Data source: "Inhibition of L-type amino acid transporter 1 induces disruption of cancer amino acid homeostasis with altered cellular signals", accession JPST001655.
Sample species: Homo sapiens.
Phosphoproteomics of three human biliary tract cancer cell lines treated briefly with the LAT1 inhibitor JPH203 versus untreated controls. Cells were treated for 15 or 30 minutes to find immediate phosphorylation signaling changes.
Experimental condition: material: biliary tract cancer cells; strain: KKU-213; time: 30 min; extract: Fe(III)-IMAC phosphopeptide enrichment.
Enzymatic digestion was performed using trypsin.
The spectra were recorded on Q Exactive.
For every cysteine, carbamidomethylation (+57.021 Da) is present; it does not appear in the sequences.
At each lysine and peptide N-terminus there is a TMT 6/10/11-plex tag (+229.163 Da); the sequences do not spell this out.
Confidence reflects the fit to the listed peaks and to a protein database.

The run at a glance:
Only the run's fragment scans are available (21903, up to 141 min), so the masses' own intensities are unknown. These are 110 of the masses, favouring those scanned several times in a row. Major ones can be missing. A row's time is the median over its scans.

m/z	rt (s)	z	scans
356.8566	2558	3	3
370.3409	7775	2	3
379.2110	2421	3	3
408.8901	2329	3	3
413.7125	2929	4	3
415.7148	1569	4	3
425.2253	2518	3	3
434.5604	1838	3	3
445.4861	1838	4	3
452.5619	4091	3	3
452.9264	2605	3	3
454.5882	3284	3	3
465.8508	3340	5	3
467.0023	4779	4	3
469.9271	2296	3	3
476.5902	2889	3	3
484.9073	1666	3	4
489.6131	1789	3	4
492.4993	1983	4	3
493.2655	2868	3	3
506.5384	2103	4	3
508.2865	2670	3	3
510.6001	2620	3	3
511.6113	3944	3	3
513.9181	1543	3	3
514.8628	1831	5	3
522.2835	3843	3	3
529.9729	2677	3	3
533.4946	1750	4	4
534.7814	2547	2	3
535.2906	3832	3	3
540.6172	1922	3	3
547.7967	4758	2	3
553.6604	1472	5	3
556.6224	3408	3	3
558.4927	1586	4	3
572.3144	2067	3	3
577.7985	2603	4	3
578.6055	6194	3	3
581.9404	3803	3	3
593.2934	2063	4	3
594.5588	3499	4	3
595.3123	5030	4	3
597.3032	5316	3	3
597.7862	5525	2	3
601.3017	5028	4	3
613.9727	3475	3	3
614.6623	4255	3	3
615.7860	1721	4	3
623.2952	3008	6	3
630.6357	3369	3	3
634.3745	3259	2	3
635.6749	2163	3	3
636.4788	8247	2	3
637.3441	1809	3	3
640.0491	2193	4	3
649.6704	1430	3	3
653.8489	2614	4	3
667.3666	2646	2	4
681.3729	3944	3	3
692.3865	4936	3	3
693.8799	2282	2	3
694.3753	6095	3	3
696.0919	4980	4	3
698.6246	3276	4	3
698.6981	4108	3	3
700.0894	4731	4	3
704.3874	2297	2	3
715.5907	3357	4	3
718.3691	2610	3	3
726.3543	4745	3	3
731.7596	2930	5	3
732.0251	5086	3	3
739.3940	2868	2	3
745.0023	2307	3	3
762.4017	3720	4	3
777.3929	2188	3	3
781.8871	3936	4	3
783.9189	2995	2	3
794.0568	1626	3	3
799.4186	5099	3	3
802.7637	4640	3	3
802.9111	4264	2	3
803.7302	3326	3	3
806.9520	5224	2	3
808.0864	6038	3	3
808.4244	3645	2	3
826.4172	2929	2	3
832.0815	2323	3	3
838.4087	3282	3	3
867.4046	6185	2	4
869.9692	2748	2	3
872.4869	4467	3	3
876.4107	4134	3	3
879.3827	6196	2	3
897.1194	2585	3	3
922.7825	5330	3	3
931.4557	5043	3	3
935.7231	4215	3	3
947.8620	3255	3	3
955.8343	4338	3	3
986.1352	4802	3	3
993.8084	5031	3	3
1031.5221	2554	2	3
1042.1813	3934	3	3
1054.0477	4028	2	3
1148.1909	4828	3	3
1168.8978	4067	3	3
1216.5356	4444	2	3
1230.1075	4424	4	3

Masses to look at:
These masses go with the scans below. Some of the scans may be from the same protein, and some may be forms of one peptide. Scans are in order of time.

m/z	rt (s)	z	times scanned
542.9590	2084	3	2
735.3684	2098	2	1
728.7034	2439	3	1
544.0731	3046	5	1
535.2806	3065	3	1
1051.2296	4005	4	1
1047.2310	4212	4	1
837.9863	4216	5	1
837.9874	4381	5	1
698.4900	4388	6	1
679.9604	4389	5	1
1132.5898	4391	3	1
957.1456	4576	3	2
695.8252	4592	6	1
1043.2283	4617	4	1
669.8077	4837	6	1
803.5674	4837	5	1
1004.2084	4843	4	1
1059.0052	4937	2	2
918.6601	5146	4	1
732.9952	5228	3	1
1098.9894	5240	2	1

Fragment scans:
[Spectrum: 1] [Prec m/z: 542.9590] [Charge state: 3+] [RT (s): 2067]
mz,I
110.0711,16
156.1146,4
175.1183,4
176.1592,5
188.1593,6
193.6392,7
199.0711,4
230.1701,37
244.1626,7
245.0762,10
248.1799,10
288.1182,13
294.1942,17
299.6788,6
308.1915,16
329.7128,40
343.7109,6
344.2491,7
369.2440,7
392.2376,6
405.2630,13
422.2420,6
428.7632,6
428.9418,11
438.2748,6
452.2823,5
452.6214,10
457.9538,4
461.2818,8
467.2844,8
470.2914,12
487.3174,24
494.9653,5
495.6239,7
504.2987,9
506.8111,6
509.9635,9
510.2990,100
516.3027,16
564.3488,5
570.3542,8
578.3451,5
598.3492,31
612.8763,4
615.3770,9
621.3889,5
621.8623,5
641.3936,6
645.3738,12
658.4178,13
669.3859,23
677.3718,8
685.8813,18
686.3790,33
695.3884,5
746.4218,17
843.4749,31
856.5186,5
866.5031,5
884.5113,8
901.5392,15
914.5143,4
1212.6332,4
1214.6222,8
Proposed peptides:
- RTQAPTKAS(ph)E, 99%
Source protein: Large ribosomal subunit protein eL29 (RPL29, P47914)
Matched peaks: b1++ (193.64), cleaved tag (230.17), b2++ (244.16), y3-H3PO4 (288.12), b3-NH3++ (299.68), b3++ (308.19), b4++ (343.71), b5++ (392.24), y6-H3PO4++ (422.24), b2-NH3 (470.29), b2 (487.32), parent-H3PO4+++ (510.30), b3-NH3 (598.35), b7-NH3++ (612.88), b3 (615.38), b7++ (621.39), y4-H3PO4 (645.37), b4-NH3 (669.39), y5-H3PO4 (746.42), y6-H3PO4 (843.47), a6 (856.52), b6-H2O (866.50), b6 (884.51), y7-H3PO4 (914.51)

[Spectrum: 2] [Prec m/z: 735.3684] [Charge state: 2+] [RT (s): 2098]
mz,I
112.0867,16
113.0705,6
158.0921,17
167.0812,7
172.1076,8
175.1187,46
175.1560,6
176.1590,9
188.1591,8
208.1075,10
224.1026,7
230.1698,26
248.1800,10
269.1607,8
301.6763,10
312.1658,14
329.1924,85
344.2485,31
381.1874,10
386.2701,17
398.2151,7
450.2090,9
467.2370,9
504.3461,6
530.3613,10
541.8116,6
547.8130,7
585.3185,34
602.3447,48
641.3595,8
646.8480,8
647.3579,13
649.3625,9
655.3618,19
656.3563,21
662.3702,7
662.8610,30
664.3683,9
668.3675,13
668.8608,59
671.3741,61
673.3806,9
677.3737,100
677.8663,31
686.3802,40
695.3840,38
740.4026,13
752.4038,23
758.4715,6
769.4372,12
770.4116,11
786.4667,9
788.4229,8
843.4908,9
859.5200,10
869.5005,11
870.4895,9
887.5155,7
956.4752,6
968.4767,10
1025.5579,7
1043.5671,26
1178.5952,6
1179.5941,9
Proposed peptides:
- RTDALTSS(ph)PGR, 95%
Source protein: DNA replication licensing factor MCM2 (MCM2, P49736)
Matched peaks: Imm-R-NH3 (112.09), y1-NH3 (158.09), y1 (175.12), cleaved tag (230.17), y3-NH3 (312.17), y3 (329.19), b1 (386.27), y4-H3PO4 (398.22), b3-NH3 (585.32), b3 (602.34), b4-NH3 (656.36), b4 (673.38), parent-H3PO4++ (686.38), a5 (758.47), b5-NH3 (769.44), y8-H3PO4 (770.41), b5 (786.47), a6 (859.52), b6-H2O (869.50), b6-NH3 (870.49), b6 (887.52), b8-H3PO4 (1043.57)

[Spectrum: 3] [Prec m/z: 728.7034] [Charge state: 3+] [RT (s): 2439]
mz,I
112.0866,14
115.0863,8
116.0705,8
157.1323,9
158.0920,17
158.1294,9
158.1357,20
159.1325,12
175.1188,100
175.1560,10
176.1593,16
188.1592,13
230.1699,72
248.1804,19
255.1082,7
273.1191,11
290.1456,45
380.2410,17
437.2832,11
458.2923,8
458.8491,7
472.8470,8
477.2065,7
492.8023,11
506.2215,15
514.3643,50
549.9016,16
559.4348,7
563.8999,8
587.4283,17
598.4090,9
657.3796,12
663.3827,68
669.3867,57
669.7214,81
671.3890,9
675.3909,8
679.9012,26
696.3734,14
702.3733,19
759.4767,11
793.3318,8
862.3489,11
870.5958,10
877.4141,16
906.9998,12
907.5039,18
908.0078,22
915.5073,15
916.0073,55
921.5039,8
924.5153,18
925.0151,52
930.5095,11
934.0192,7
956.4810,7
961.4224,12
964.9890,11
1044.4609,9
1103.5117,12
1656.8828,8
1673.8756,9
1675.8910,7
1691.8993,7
Proposed peptides:
- KKT(ph)VS(ph)ASESEDR, 95%
Source protein: Cell cycle progression protein 1 (CCPG1, Q9ULG6)
Matched peaks: Imm-R-NH3 (112.09), y1-NH3 (158.09), y1 (175.12), cleaved tag (230.17), y2-NH3 (273.12), y2 (290.15), b2++ (472.85), y4 (506.22), b3-H3PO4++ (514.36), a1 (559.43), b4-H3PO4++ (563.90), b1 (587.43), y7 (793.33), y8-H3PO4 (862.35), y9-H3PO4 (961.42)

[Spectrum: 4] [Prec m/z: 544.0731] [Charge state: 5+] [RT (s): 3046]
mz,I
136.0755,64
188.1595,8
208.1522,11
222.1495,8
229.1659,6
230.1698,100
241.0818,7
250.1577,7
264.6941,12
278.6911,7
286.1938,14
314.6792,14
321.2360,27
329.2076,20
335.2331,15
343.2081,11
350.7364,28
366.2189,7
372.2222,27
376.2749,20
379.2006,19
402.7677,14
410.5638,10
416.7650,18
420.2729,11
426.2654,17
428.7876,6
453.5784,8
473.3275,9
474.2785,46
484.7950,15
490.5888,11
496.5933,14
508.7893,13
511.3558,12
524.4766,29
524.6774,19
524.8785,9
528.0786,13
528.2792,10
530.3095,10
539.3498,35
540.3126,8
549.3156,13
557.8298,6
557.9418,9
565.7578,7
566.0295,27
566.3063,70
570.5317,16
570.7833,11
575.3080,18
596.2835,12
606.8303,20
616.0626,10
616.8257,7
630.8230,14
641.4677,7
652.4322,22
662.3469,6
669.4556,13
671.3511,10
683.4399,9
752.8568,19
Proposed peptides:
- RGLLYDS(ph)DEEDEERPARK, 99%
Source protein: DNA replication licensing factor MCM2 (MCM2, P49736)
Matched peaks: Imm-Y (136.08), b2++ (222.15), cleaved tag (230.17), b3++ (278.69), y5+++ (286.19), y6+++ (329.21), b4++ (335.23), y4++ (350.74), y7+++ (372.22), y1 (376.27), y8+++ (410.56), b5++ (416.77), y5-NH3++ (420.27), b2-NH3 (426.27), y5++ (428.79), y9+++ (453.58), b6++ (474.28), y6-NH3++ (484.80), y10+++ (496.59), b7-H3PO4++ (508.79), parent-H3PO4^5 (524.48), parent-H3PO4^5 iso1 (524.68), parent-H3PO4^5 iso2 (524.88), b3-NH3 (539.35), y7-NH3++ (549.32), y7++ (557.83), b8-H3PO4++ (566.31), y8-NH3++ (606.83), b9-H3PO4++ (630.82), a4 (641.47), b4-NH3 (652.43), b4 (669.46), y9-NH3++ (671.35), y4-NH3 (683.44), b11-H3PO4++ (752.86)

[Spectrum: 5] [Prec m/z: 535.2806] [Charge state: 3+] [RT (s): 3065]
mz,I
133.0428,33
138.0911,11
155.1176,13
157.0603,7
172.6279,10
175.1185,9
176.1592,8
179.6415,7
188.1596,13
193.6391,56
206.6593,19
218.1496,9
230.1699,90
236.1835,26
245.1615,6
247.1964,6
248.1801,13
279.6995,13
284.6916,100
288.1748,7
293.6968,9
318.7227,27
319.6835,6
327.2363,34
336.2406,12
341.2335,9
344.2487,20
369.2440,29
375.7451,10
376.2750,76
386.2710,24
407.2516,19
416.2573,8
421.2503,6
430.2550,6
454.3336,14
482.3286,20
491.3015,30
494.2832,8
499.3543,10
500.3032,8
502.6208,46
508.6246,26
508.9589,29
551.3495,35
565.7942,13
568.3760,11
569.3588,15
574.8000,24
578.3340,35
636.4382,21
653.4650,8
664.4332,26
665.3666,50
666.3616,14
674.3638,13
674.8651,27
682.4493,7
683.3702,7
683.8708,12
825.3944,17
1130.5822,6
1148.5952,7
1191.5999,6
Proposed peptides:
- RIS(ph)ICSSDK, 99%
Source protein: Histone deacetylase 1 (HDAC1, Q13547)
Matched peaks: Imm-C(cam) (133.04), b1++ (193.64), cleaved tag (230.17), b3-H3PO4++ (284.69), b4-H3PO4++ (341.23), y1 (376.28), b1 (386.27), b5-H3PO4++ (421.25), b2-NH3 (482.33), y2 (491.30), b2 (499.35), parent-H3PO4+++ (502.62), b8-H3PO4++ (565.79), b3-H3PO4 (568.38), y3 (578.33), y4 (665.37), y5 (825.39), b8-H3PO4 (1130.58)

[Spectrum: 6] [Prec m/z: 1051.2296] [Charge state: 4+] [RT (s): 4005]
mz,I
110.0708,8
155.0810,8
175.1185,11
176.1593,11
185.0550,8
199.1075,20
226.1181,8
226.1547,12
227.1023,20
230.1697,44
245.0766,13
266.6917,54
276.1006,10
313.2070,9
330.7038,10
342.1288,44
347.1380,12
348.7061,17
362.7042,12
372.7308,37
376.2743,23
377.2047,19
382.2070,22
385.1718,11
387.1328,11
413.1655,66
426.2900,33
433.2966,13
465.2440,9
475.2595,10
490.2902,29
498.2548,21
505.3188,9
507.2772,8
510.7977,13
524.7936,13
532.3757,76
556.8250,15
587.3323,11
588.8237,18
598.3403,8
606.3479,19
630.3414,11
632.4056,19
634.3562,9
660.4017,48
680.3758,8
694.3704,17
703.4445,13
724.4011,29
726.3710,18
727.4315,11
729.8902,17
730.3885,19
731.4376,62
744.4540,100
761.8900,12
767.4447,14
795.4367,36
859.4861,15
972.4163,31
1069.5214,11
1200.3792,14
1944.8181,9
Proposed peptides:
- M(ox)LPHAPGVQM(ox)QAIPEDAIPEES(ph)GDEDEDDPDKR, 90%
Source protein: Histone deacetylase 1 (HDAC1, Q13547)
Matched peaks: Imm-H (110.07), internal PG (155.08), y1 (175.12), internal PE-CO (199.11), internal APG (226.12), internal PE (227.10), cleaved tag (230.17), internal ED (245.08), y2++ (266.69), internal QM(ox) (276.10), internal PED (342.13), internal M(ox)QA (347.14), b4++ (362.70), y4++ (372.73), b1 (377.20), internal PGVQ (382.21), internal PEDA (413.17), b2-CH4SO (426.29), b7++ (475.26), b2 (490.29), b8++ (524.79), y2 (532.38), b9++ (588.82), b4-CH4SO (660.40), b4 (724.40), b11++ (726.37), y4-NH3 (727.43), b5-CH4SO (731.44), y4 (744.45), b12++ (761.89), a5 (767.44), b5 (795.44), y5 (859.49), y15-H3PO4++ (972.42)

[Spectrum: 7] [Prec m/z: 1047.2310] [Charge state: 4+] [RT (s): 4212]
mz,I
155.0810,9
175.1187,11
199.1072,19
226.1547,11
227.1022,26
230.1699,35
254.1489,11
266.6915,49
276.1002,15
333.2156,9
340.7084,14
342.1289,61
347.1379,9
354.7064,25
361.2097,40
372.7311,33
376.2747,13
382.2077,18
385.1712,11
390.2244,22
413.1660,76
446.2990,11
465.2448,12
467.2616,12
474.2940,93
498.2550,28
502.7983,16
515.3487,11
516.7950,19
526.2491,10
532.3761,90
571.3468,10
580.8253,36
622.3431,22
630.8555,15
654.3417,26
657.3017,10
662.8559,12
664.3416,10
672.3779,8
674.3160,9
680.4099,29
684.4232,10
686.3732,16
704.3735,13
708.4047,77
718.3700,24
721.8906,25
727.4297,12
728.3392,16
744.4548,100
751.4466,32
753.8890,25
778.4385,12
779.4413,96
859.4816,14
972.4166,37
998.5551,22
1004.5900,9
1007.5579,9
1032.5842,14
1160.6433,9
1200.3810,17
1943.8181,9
Relative to scan 6, this peptide measures about 15.99 Da lighter. Recurring here: that scan's y1, y2, y2++, y4, y4++ and y5. Shifted by that mass, divided by the ion's charge: scan 6's b1 to 361.21, b2 to 474.29, b4 to 708.40, b4++ to 354.71, b5 to 779.44.
Proposed peptides:
- MLPHAPGVQM(ox)QAIPEDAIPEES(ph)GDEDEDDPDKR, 99%
Source protein: Histone deacetylase 1 (HDAC1, Q13547)
Matched peaks: internal PG (155.08), y1 (175.12), internal PE-CO (199.11), internal PE (227.10), cleaved tag (230.17), internal PGV (254.15), y2++ (266.69), internal QM(ox) (276.10), a1 (333.22), internal PED (342.13), internal M(ox)QA (347.14), b4++ (354.71), b1 (361.21), y4++ (372.73), internal PGVQ (382.21), b5++ (390.22), internal PEDA (413.17), a2 (446.30), b7++ (467.26), b2 (474.29), y2-NH3 (515.35), b8++ (516.80), internal PEDAI (526.25), y2 (532.38), b3 (571.35), b9++ (580.83), b10++ (654.34), internal PGVQM(ox)Q (657.30), y9++ (674.32), a4 (680.41), b4 (708.40), b11++ (718.37), y4-NH3 (727.43), y4 (744.45), a5 (751.45), b12++ (753.89), b5 (779.44), y5 (859.48), y15-H3PO4++ (972.42), a8 (1004.59), b8 (1032.58), b9 (1160.64), y15-H3PO4 (1943.82)

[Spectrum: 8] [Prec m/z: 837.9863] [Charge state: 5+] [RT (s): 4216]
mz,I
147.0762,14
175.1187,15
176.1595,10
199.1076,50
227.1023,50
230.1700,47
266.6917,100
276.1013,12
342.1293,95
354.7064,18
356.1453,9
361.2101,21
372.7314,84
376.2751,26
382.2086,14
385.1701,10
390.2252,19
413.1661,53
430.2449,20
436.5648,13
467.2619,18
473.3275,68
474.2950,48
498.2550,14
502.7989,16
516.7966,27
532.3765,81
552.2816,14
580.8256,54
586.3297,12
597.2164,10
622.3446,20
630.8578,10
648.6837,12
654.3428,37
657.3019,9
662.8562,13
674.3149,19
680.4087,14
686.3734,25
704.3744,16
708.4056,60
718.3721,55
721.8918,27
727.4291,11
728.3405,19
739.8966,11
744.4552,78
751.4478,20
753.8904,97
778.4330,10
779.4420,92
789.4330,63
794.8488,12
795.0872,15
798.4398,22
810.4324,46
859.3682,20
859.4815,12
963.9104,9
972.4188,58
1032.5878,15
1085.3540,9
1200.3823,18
Same neutral mass as scan 7, in a different charge state and at about the same time. The peaks in common include that scan's b12++, y1, y2, y2++, y4, y4++, y5 and y9++.
Proposed peptides:
- MLPHAPGVQM(ox)QAIPEDAIPEES(ph)GDEDEDDPDKR, 99%
Source protein: Histone deacetylase 1 (HDAC1, Q13547)
Matched peaks: y1 (175.12), internal PE-CO (199.11), internal PE (227.10), cleaved tag (230.17), y2++ (266.69), internal QM(ox) (276.10), internal PED (342.13), b4++ (354.71), internal PEE (356.15), b1 (361.21), y4++ (372.73), internal PGVQ (382.21), b5++ (390.23), internal PEDA (413.17), y5++ (430.24), b7++ (467.26), b2 (474.30), b8++ (516.80), y2 (532.38), y7++ (552.28), b9++ (580.83), b10++ (654.34), internal PGVQM(ox)Q (657.30), y9++ (674.31), a4 (680.41), b4 (708.41), b11++ (718.37), y4-NH3 (727.43), y4 (744.46), a5 (751.45), b12++ (753.89), b5 (779.44), y12-H3PO4++ (794.85), b13++ (810.43), y13-H3PO4++ (859.37), y5 (859.48), y15-H3PO4++ (972.42), b8 (1032.59)

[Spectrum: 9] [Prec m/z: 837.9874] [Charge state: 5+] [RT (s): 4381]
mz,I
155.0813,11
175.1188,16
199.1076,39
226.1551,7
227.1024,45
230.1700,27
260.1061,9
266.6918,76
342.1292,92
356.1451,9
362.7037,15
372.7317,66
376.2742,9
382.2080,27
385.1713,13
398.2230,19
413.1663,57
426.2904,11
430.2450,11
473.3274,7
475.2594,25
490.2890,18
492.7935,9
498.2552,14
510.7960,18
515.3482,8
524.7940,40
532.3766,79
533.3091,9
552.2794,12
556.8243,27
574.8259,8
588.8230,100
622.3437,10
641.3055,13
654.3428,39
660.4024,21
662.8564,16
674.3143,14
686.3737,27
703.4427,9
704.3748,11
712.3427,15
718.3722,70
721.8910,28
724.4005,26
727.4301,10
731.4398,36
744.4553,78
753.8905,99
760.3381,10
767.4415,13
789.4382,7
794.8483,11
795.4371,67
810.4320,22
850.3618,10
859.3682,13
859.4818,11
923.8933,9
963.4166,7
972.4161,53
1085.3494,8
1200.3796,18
Same precursor as scan 8, but 3 min later. A modification may sit on another residue here, which would move the fragments between the two sites. The peaks in common include that scan's y2, y2++, y4, y4++, y5, y5++, y7++ and y9++.
Proposed peptides:
- M(ox)LPHAPGVQMQAIPEDAIPEES(ph)GDEDEDDPDKR, 99%
Source protein: Histone deacetylase 1 (HDAC1, Q13547)
Matched peaks: internal PG (155.08), y1 (175.12), internal PE-CO (199.11), internal PE (227.10), cleaved tag (230.17), internal QM (260.11), y2++ (266.69), internal PED (342.13), internal PEE (356.15), b4++ (362.70), y4++ (372.73), internal PGVQ (382.21), b5++ (398.22), internal PEDA (413.17), b2-CH4SO (426.29), y5++ (430.25), b7++ (475.26), b2 (490.29), y2-NH3 (515.35), b8++ (524.79), y2 (532.38), y7++ (552.28), b9++ (588.82), internal PGVQMQ (641.31), b10++ (654.34), b4-CH4SO (660.40), y9++ (674.31), b11++ (718.37), b4 (724.40), y4-NH3 (727.43), b5-CH4SO (731.44), y4 (744.46), b12++ (753.89), y11++ (760.34), a5 (767.44), y12-H3PO4++ (794.85), b5 (795.44), b13++ (810.43), y13-H3PO4++ (859.37), y5 (859.48), y14-H3PO4++ (923.89), y15-H3PO4++ (972.42)

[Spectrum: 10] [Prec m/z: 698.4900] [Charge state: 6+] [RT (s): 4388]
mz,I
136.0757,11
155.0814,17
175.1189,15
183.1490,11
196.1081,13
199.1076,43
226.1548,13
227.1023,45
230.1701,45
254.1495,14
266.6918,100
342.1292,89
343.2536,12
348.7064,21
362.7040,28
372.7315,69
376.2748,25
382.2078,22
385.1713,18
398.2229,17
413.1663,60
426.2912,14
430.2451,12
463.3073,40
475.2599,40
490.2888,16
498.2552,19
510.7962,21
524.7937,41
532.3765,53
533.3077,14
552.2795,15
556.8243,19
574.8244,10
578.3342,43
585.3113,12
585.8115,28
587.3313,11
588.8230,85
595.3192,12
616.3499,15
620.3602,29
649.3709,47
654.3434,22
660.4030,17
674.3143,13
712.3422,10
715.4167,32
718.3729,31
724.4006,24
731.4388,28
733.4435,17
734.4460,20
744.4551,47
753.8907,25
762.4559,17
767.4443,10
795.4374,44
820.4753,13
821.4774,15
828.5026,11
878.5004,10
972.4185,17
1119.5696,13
The same neutral mass as scan 8, at another charge, but 3 min later. A modification may sit on another residue here, which would move the fragments between the two sites. The peaks in common include that scan's y1, y2, y2++, y4, y4++, y5++, y7++ and y9++.
Proposed peptides:
- M(ox)LPHAPGVQMQAIPEDAIPEES(ph)GDEDEDDPDKR, 99%
Source protein: Histone deacetylase 1 (HDAC1, Q13547)
Matched peaks: internal PG (155.08), y1 (175.12), internal PE-CO (199.11), internal PE (227.10), cleaved tag (230.17), internal PGV (254.15), y2++ (266.69), internal PED (342.13), b4++ (362.70), y4++ (372.73), internal PGVQ (382.21), b5++ (398.22), internal PEDA (413.17), b2-CH4SO (426.29), y5++ (430.25), b7++ (475.26), b2 (490.29), b8++ (524.79), y2 (532.38), y7++ (552.28), b9++ (588.82), b10++ (654.34), b4-CH4SO (660.40), y9++ (674.31), b11++ (718.37), b4 (724.40), b5-CH4SO (731.44), y4 (744.46), b12++ (753.89), a5 (767.44), b5 (795.44), y15-H3PO4++ (972.42)

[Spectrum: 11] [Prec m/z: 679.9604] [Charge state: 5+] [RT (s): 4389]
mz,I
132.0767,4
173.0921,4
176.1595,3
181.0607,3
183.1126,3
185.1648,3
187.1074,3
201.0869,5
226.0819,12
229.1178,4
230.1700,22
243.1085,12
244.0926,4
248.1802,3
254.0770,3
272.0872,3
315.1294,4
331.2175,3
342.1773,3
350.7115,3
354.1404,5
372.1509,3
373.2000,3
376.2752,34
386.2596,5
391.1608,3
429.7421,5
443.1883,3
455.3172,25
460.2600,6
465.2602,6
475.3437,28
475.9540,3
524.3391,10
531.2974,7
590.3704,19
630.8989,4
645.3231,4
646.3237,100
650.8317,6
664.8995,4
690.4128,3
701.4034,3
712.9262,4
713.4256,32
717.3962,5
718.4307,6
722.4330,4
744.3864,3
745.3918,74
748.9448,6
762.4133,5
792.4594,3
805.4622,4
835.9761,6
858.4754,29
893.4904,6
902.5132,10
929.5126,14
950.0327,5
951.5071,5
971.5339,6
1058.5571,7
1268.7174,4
Proposed peptides:
- TEADVLAENQVLDSSAPKS(ph)PSQDVK, 90%
Source protein: FMR1-interacting protein NUFIP1 (NUFIP1, Q9UHK0)
Matched peaks: internal EA-CO (173.09), internal EA (201.09), internal EN-H2O (226.08), internal LD (229.12), cleaved tag (230.17), internal NQ (243.11), internal EN (244.09), internal AEN (315.13), b1 (331.22), internal NQV (342.18), y4-H2O++ (350.71), internal ENQ-H2O (354.14), internal ENQ (372.15), y1 (376.28), internal AENQ (443.19), internal PK (455.32), b2 (460.26), y2 (475.34), b3 (531.30), y3 (590.37), b4 (646.32), y8-H3PO4++ (664.90), y4-NH3 (701.40), y9-H3PO4++ (713.43), a5 (717.40), y4 (718.43), b5 (745.39), y10-H3PO4++ (748.94), y9++ (762.41), y11-H3PO4++ (792.46), y5 (805.46), y12-H3PO4++ (835.98), b6 (858.48), y13-H3PO4++ (893.49), y6 (902.51), b7 (929.51), y14-H3PO4++ (950.03), y7-H3PO4 (971.53), b8 (1058.56)

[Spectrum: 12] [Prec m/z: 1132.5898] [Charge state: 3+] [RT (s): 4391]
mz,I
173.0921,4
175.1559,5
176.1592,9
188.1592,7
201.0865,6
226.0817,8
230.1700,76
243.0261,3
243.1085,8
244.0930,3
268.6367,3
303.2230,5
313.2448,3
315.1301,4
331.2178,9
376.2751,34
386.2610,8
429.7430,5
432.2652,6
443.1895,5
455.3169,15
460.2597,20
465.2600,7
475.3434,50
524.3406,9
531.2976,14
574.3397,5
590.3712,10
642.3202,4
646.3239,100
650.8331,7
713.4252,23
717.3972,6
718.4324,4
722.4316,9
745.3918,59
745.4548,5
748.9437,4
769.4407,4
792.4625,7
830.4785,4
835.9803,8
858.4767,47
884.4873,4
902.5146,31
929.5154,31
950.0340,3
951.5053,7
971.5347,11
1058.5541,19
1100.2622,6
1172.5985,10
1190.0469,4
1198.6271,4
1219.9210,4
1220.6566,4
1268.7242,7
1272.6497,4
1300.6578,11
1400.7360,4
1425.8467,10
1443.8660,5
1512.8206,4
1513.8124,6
The same neutral mass as scan 11, in a different charge state and at about the same time. Shared peaks include that scan's b6, b7, b8, y1, y2, y3, y4 and y6.
Proposed peptides:
- TEADVLAENQVLDSSAPKS(ph)PSQDVK, 98%
Source protein: FMR1-interacting protein NUFIP1 (NUFIP1, Q9UHK0)
Matched peaks: internal EA-CO (173.09), internal EA (201.09), internal EN-H2O (226.08), cleaved tag (230.17), internal NQ (243.11), internal EN (244.09), a1 (303.22), internal AEN (315.13), b1 (331.22), y1 (376.28), a2 (432.27), internal AENQ (443.19), internal PK (455.32), b2 (460.26), y2 (475.34), b3 (531.30), y3 (590.37), b4 (646.32), y9-H3PO4++ (713.43), a5 (717.40), y4 (718.43), b5 (745.39), y10-H3PO4++ (748.94), y11-H3PO4++ (792.46), a6 (830.48), y12-H3PO4++ (835.98), b6 (858.48), y6 (902.51), b7 (929.52), y14-H3PO4++ (950.03), y7-H3PO4 (971.53), b8 (1058.55), b9 (1172.60), y19-H3PO4++ (1220.66), b10 (1300.66), y9-H3PO4 (1425.85), b12 (1512.82), b12 iso1 (1513.81)

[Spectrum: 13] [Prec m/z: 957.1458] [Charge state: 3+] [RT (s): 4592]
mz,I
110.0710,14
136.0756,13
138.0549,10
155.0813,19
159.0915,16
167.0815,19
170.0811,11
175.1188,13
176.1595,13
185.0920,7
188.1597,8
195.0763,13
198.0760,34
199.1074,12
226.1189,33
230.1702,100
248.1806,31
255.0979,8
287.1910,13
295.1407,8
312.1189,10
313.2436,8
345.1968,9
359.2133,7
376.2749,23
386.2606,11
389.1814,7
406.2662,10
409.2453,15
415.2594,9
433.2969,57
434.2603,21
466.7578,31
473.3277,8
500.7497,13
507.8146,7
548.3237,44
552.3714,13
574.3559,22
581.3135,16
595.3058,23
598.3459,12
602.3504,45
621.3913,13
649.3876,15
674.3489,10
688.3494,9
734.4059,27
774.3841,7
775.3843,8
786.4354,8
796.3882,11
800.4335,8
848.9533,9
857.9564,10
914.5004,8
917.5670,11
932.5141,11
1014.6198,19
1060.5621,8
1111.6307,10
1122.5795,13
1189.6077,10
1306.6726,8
Proposed peptides:
- DKDDQEWESPS(ph)PPKPTVF, 85%
- DKDDQEWES(ph)PSPPKPTVF, 10%
Too few site-determining ions to place the modification firmly.
Source protein: Death-associated protein 1 (DAP, P51397)
Matched peaks (first sequence): Imm-W (159.09), cleaved tag (230.17), b1 (345.20), b3++ (409.25), b4++ (466.76), y7++ (507.81), b6++ (595.31), y10-H2O++ (674.35), b7++ (688.35), b9++ (796.39), b4-H2O (914.50), y6 (917.57), b4 (932.51), y7 (1014.62), b5 (1060.56), b6 (1189.61)

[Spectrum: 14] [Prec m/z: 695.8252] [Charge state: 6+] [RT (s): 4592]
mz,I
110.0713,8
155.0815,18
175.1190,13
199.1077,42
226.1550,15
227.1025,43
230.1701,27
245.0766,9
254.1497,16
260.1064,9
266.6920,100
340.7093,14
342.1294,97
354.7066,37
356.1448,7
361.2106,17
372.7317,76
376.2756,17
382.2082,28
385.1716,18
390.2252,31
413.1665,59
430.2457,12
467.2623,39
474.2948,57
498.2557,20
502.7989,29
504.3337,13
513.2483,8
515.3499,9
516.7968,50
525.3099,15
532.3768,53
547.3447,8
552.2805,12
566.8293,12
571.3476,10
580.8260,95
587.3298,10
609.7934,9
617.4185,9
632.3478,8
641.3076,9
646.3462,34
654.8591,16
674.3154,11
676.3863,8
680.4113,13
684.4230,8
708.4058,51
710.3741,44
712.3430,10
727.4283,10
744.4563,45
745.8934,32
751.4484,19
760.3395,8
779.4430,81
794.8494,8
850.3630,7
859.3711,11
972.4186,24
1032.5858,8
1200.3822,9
Relative to scan 7, this peptide measures about 15.99 Da lighter. Recurring here: that scan's b8++, b9++, y1, y2, y2++, y4, y4++ and y9++. Shifted by that mass, divided by the ion's charge: that scan's b10++ to 646.35, b11++ to 710.37, b12++ to 745.89.
Proposed peptides:
- MLPHAPGVQMQAIPEDAIPEES(ph)GDEDEDDPDKR, 99%
Source protein: Histone deacetylase 1 (HDAC1, Q13547)
Matched peaks: Imm-H (110.07), internal PG (155.08), y1 (175.12), internal PE-CO (199.11), internal PE (227.10), cleaved tag (230.17), internal ED (245.08), internal PGV (254.15), internal QM (260.11), y2++ (266.69), internal PED (342.13), b4++ (354.71), internal PEE (356.14), b1 (361.21), y4++ (372.73), internal PGVQ (382.21), b5++ (390.23), internal PEDA (413.17), y5++ (430.25), b7++ (467.26), b2 (474.29), internal PGVQM (513.25), y2-NH3 (515.35), b8++ (516.80), y2 (532.38), y7++ (552.28), b3 (571.35), b9++ (580.83), y8++ (609.79), internal PGVQMQ (641.31), b10++ (646.35), y9++ (674.32), a4 (680.41), b4 (708.41), b11++ (710.37), y4-NH3 (727.43), y4 (744.46), b12++ (745.89), a5 (751.45), y11++ (760.34), b5 (779.44), y12-H3PO4++ (794.85), y13-H3PO4++ (859.37), y15-H3PO4++ (972.42), b8 (1032.59)

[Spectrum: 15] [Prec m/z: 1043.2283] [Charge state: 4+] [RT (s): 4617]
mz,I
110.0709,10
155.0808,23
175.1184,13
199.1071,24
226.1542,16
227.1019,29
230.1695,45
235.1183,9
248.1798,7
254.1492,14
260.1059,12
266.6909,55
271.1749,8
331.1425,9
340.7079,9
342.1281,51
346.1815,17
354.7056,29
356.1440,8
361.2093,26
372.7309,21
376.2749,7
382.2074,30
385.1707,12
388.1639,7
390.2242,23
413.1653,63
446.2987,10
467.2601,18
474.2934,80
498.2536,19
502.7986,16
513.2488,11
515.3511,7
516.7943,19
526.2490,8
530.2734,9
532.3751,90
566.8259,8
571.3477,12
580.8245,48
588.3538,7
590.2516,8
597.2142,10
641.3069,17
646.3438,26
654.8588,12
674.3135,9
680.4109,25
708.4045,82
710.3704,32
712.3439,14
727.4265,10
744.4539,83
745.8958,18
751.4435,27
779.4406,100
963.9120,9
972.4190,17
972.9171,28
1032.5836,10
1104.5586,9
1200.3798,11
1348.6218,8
Same neutral mass as scan 14, in a different charge state and at about the same time. The peaks in common include scan 14's b11++, b12++, y1, y2, y2++, y4, y4++ and y9++.
Proposed peptides:
- MLPHAPGVQMQAIPEDAIPEES(ph)GDEDEDDPDKR, 99%
Source protein: Histone deacetylase 1 (HDAC1, Q13547)
Matched peaks: Imm-H (110.07), internal PG (155.08), y1 (175.12), internal PE-CO (199.11), internal PE (227.10), cleaved tag (230.17), internal PH (235.12), internal PGV (254.15), internal QM (260.11), y2++ (266.69), internal MQA (331.14), internal PED (342.13), b4++ (354.71), internal PEE (356.14), b1 (361.21), y4++ (372.73), internal PGVQ (382.21), internal QMQ (388.16), b5++ (390.22), internal PEDA (413.17), a2 (446.30), b7++ (467.26), b2 (474.29), internal PGVQM (513.25), y2-NH3 (515.35), b8++ (516.79), internal PEDAI (526.25), y2 (532.38), b3 (571.35), b9++ (580.82), internal PGVQMQ (641.31), b10++ (646.34), y9++ (674.31), a4 (680.41), b4 (708.40), b11++ (710.37), y4-NH3 (727.43), y4 (744.45), b12++ (745.90), a5 (751.44), b5 (779.44), y15-H3PO4++ (972.42), y15-H3PO4++ iso1 (972.92), b8 (1032.58)

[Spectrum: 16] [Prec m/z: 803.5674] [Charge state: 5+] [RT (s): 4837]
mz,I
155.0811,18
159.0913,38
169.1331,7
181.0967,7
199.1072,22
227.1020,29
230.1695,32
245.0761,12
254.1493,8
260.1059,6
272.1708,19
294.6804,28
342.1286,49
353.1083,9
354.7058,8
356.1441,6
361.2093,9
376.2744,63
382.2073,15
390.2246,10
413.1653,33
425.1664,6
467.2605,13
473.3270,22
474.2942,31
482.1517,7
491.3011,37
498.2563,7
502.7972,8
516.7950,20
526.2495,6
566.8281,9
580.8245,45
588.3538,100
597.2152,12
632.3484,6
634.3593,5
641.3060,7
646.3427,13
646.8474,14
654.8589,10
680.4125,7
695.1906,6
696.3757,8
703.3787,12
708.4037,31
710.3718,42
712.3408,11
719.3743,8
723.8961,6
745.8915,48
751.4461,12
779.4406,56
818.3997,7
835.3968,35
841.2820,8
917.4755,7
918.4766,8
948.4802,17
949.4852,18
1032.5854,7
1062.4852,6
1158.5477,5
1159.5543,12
Against scan 15, the neutral mass is about 156.08 Da lighter. Recurring here: scan 15's b5++, b7++, b8, b8++, b9++, b10++, b11++ and b12++. Moved by the same mass, divided by the ion's charge: scan 15's y4++ to 294.68 (y3++ here).
Proposed peptides:
- MLPHAPGVQMQAIPEDAIPEES(ph)GDEDEDDPDK, 99%
Source protein: Histone deacetylase 1 (HDAC1, Q13547)
Matched peaks: internal PG (155.08), internal PE-CO (199.11), internal PE (227.10), cleaved tag (230.17), internal ED (245.08), internal PGV (254.15), internal QM (260.11), y3++ (294.68), internal PED (342.13), b4++ (354.71), internal PEE (356.14), b1 (361.21), y1 (376.27), internal PGVQ (382.21), b5++ (390.22), internal PEDA (413.17), b7++ (467.26), b2 (474.29), y2 (491.30), b8++ (516.80), internal PEDAI (526.25), b9++ (580.82), y3 (588.35), internal PGVQMQ (641.31), b10++ (646.34), b10++ iso1 (646.85), a4 (680.41), internal PEES(ph)GD (695.19), y4 (703.38), b4 (708.40), b11++ (710.37), b12++ (745.89), a5 (751.45), b5 (779.44), y5 (818.40), b8 (1032.59), y7 (1062.49)

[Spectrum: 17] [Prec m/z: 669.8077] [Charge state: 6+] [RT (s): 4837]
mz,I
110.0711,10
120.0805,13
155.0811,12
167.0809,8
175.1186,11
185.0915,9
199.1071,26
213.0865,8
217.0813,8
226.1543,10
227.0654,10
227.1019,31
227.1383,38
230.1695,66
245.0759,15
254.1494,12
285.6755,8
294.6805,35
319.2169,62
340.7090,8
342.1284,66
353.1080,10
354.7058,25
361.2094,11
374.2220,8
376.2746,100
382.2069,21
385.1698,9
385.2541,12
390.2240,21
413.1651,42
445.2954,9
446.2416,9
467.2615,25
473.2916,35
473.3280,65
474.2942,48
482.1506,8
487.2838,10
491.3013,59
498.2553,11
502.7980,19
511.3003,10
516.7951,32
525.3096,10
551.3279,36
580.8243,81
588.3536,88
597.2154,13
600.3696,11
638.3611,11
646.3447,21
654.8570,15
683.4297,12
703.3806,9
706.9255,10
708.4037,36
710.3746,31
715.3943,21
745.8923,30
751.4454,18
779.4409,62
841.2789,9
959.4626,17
The same neutral mass as scan 16, in a different charge state and at about the same time. The peaks in common include scan 16's b10++, b11++, b12++, y1, y2, y3, y3++ and y4.
Proposed peptides:
- MLPHAPGVQMQAIPEDAIPEES(ph)GDEDEDDPDK, 90%
Source protein: Histone deacetylase 1 (HDAC1, Q13547)
Matched peaks: Imm-H (110.07), internal PG (155.08), internal DP-CO (185.09), internal PE-CO (199.11), internal DP (213.09), internal ED-CO (217.08), internal ED-H2O (227.07), internal PE (227.10), cleaved tag (230.17), internal ED (245.08), internal PGV (254.15), y3-H2O++ (285.68), y3++ (294.68), internal PED (342.13), b4++ (354.71), b1 (361.21), y1 (376.27), internal PGVQ (382.21), b5++ (390.22), internal PEDA (413.17), b7++ (467.26), y2-H2O (473.29), b2 (474.29), y2 (491.30), b8++ (516.80), b9++ (580.82), y3 (588.35), b10++ (646.34), y4 (703.38), b4 (708.40), b11++ (710.37), b12++ (745.89), a5 (751.45), b5 (779.44)

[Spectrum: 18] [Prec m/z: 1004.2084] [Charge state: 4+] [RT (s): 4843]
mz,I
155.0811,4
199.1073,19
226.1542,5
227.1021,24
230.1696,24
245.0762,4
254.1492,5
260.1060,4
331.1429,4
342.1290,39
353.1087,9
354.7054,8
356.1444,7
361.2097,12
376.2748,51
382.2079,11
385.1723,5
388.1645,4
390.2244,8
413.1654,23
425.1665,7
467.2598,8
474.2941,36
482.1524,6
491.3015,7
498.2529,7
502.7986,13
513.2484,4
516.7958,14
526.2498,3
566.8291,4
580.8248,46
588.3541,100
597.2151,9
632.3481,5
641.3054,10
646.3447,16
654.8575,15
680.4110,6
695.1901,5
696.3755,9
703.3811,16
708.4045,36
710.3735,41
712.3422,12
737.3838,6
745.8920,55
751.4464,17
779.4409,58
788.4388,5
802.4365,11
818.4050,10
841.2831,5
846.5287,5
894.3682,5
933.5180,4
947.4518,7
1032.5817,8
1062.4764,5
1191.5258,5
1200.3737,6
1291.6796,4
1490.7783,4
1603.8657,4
Same neutral mass as scan 17, at another charge and at about the same time. Recurring here: scan 17's b9++, b10++, b11++, b12++, y1, y2, y3 and y4.
Proposed peptides:
- MLPHAPGVQMQAIPEDAIPEES(ph)GDEDEDDPDK, 99%
Source protein: Histone deacetylase 1 (HDAC1, Q13547)
Matched peaks: internal PG (155.08), internal PE-CO (199.11), internal PE (227.10), cleaved tag (230.17), internal ED (245.08), internal PGV (254.15), internal QM (260.11), internal MQA (331.14), internal PED (342.13), b4++ (354.71), internal PEE (356.14), b1 (361.21), y1 (376.27), internal PGVQ (382.21), internal QMQ (388.16), b5++ (390.22), internal PEDA (413.17), b7++ (467.26), b2 (474.29), y2 (491.30), internal PGVQM (513.25), b8++ (516.80), internal PEDAI (526.25), b9++ (580.82), y3 (588.35), internal PGVQMQ (641.31), b10++ (646.34), a4 (680.41), internal PEES(ph)GD (695.19), y4 (703.38), b4 (708.40), b11++ (710.37), b12-NH3++ (737.38), b12++ (745.89), a5 (751.45), b5 (779.44), b13++ (802.44), y5 (818.41), y14-H3PO4++ (894.37), b7 (933.52), y6 (947.45), b8 (1032.58), y7 (1062.48), y8 (1191.53), b10 (1291.68), b12 (1490.78), b13 (1603.87)

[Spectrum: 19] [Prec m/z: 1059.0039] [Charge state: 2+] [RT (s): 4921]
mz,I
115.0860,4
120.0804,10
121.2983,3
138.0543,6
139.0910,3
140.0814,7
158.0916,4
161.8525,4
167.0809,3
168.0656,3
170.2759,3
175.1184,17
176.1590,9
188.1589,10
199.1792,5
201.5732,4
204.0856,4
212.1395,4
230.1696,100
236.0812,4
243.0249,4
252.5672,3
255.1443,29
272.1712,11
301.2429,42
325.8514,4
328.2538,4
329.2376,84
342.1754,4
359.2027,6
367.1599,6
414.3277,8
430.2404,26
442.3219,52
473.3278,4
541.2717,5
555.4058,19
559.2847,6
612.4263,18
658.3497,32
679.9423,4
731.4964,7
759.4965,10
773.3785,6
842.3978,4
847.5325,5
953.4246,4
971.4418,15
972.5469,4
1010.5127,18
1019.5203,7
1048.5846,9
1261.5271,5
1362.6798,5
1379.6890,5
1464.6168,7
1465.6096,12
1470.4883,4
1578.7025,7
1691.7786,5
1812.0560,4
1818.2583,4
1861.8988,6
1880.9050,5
Proposed peptides:
- VLLGFSSDES(ph)DVEASPR, 98%
Source protein: Inner nuclear membrane protein Man1 (LEMD3, Q9Y2U8)
Matched peaks: Imm-F (120.08), y1-NH3 (158.09), y1 (175.12), cleaved tag (230.17), y2-NH3 (255.14), y2 (272.17), a1 (301.24), b1 (329.24), y3-NH3 (342.18), y3 (359.20), a2 (414.33), y4 (430.24), b2 (442.32), y5-H2O (541.27), b3 (555.41), y5 (559.28), b4 (612.43), y6 (658.35), a5 (731.50), b5 (759.50), y7 (773.38), y8-H3PO4 (842.40), y9-H3PO4 (971.44), b8 (1048.58), y14-H3PO4 (1464.62)

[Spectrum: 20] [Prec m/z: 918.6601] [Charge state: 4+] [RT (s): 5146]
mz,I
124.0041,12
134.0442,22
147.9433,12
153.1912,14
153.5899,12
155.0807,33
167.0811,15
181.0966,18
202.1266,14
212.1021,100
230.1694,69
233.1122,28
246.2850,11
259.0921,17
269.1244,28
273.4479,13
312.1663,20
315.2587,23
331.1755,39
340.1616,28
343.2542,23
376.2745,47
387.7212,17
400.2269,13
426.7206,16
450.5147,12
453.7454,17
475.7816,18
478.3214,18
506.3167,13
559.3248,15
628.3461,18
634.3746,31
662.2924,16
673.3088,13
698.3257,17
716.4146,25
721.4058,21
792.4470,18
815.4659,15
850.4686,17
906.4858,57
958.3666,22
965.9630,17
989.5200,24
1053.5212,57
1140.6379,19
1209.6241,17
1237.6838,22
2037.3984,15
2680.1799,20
Proposed peptides:
- LYQSAGGM(ox)PGGMPGGFPGGGAPPSGGASS(ph)GPTIEEVD, 25%
- LYQSAGGM(ox)PGGMPGGFPGGGAPPSGGAS(ph)SGPTIEEVD, 25%
- LYQSAGGM(ox)PGGMPGGFPGGGAPPSGGASSGPT(ph)IEEVD, 20%
- LYQSAGGM(ox)PGGMPGGFPGGGAPPS(ph)GGASSGPTIEEVD, 20%
Too few site-determining ions to place the modification firmly.
Source protein: Heat shock cognate 71 kDa protein (HSPA8, P11142)
Matched peaks (first sequence): y1 (134.04), internal PGG (212.10), cleaved tag (230.17), y2 (233.11), internal PGGG (269.12), a1 (315.26), internal PGGGA (340.16), b1 (343.25), a2 (478.32), b2 (506.32), b3 (634.37), b4 (721.41), b5 (792.45), b7 (906.49), b8-CH4SO (989.52), b8 (1053.52)

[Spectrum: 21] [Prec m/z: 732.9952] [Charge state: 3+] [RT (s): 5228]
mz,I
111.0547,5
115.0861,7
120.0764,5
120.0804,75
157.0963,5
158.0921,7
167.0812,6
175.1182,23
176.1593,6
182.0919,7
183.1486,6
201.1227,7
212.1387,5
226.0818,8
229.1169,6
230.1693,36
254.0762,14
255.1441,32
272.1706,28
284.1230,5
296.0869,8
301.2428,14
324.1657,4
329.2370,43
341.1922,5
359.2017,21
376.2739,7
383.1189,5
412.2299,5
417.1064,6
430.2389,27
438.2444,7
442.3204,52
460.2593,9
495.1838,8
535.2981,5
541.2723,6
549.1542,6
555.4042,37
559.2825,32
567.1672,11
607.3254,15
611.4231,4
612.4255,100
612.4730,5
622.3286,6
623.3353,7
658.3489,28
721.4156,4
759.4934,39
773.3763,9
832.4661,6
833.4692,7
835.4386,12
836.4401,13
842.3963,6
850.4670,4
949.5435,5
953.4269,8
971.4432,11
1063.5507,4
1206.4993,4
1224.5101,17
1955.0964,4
Relative to scan 19, this peptide measures about 79.97 Da heavier. Shared peaks include that scan's b5, y1, y2, y3, y4, y5, y6 and y7.
Proposed peptides:
- VLLGFSS(ph)DES(ph)DVEASPR, 65%
- VLLGFS(ph)SDES(ph)DVEASPR, 30%
Too few site-determining ions to place the modification firmly.
Source protein: Inner nuclear membrane protein Man1 (LEMD3, Q9Y2U8)
Matched peaks (first sequence): Imm-F (120.08), y1-NH3 (158.09), y1 (175.12), internal VE-CO (201.12), internal VE (229.12), cleaved tag (230.17), y2-NH3 (255.14), y2 (272.17), a1 (301.24), b1 (329.24), y3-H2O (341.19), y3 (359.20), y4-H2O (412.23), y4 (430.24), b2 (442.32), y5-H2O (541.27), b3 (555.40), y5 (559.28), b4 (612.43), y6 (658.35), b5 (759.49), y7 (773.38), y8-H3PO4 (842.40), y9-H3PO4 (971.44)

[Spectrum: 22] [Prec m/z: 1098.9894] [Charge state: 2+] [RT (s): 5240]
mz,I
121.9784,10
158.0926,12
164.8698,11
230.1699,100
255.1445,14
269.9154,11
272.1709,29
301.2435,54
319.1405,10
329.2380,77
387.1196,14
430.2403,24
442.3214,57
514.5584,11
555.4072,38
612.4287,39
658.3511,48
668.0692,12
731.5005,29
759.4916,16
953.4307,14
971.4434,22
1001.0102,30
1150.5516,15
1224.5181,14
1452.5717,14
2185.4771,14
Proposed peptides:
- VLLGFS(ph)SDES(ph)DVEASPR, 45%
- VLLGFSS(ph)DES(ph)DVEASPR, 40%
- VLLGFS(ph)S(ph)DESDVEASPR, 10%
Too few site-determining ions to place the modification firmly.
Source protein: Inner nuclear membrane protein Man1 (LEMD3, Q9Y2U8)
Matched peaks (first sequence): y1-NH3 (158.09), cleaved tag (230.17), y2-NH3 (255.14), y2 (272.17), a1 (301.24), b1 (329.24), y4 (430.24), b2 (442.32), b3 (555.41), b4 (612.43), y6 (658.35), a5 (731.50), b5 (759.49), y9-H3PO4 (971.44)

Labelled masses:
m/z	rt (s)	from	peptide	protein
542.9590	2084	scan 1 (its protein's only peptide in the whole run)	RTQAPTKAS(ph)E	RPL29 (rests on one peptide)
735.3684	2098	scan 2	RTDALTSS(ph)PGR	MCM2
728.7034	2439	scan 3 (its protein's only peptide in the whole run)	KKT(ph)VS(ph)ASESEDR	CCPG1 (rests on one peptide)
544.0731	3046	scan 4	RGLLYDS(ph)DEEDEERPARK	MCM2
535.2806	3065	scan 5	RIS(ph)ICSSDK	HDAC1
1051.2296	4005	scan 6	M(ox)LPHAPGVQM(ox)QAIPEDAIPEES(ph)GDEDEDDPDKR	HDAC1
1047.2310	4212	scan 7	MLPHAPGVQM(ox)QAIPEDAIPEES(ph)GDEDEDDPDKR	HDAC1
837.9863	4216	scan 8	MLPHAPGVQM(ox)QAIPEDAIPEES(ph)GDEDEDDPDKR	HDAC1
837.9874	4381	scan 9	M(ox)LPHAPGVQMQAIPEDAIPEES(ph)GDEDEDDPDKR	HDAC1
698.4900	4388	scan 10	M(ox)LPHAPGVQMQAIPEDAIPEES(ph)GDEDEDDPDKR	HDAC1
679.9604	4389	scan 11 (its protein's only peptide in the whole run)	TEADVLAENQVLDSSAPKS(ph)PSQDVK	NUFIP1 (rests on one peptide)
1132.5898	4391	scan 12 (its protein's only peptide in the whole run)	TEADVLAENQVLDSSAPKS(ph)PSQDVK	NUFIP1 (rests on one peptide)
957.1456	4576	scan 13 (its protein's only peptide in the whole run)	DKDDQEWESPS(ph)PPKPTVF (site uncertain)	DAP (rests on one peptide)
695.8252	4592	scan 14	MLPHAPGVQMQAIPEDAIPEES(ph)GDEDEDDPDKR	HDAC1
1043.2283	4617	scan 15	MLPHAPGVQMQAIPEDAIPEES(ph)GDEDEDDPDKR	HDAC1
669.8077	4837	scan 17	MLPHAPGVQMQAIPEDAIPEES(ph)GDEDEDDPDK	HDAC1
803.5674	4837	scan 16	MLPHAPGVQMQAIPEDAIPEES(ph)GDEDEDDPDK	HDAC1
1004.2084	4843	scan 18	MLPHAPGVQMQAIPEDAIPEES(ph)GDEDEDDPDK	HDAC1
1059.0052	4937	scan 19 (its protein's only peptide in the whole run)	VLLGFSSDES(ph)DVEASPR	LEMD3 (rests on one peptide)
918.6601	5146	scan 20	LYQSAGGM(ox)PGGMPGGFPGGGAPPSGGASS(ph)GPTIEEVD (site uncertain)	HSPA8
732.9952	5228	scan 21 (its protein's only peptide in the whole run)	VLLGFSS(ph)DES(ph)DVEASPR (site uncertain)	LEMD3 (rests on one peptide)
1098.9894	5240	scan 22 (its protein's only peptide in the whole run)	VLLGFS(ph)SDES(ph)DVEASPR (site uncertain)	LEMD3 (rests on one peptide)

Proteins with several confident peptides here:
- Scans 2 and 4: 2 peptides of DNA replication licensing factor MCM2 (MCM2, P49736). These scans cover residues 34-44 and 133-150 of its 904 residues.
- Scans 5, 6, 7, 8, 9, 10, 14, 15, 16, 17 and 18: 3 peptides of Histone deacetylase 1 (HDAC1, Q13547). These scans cover residues 372-412 of its 482 residues.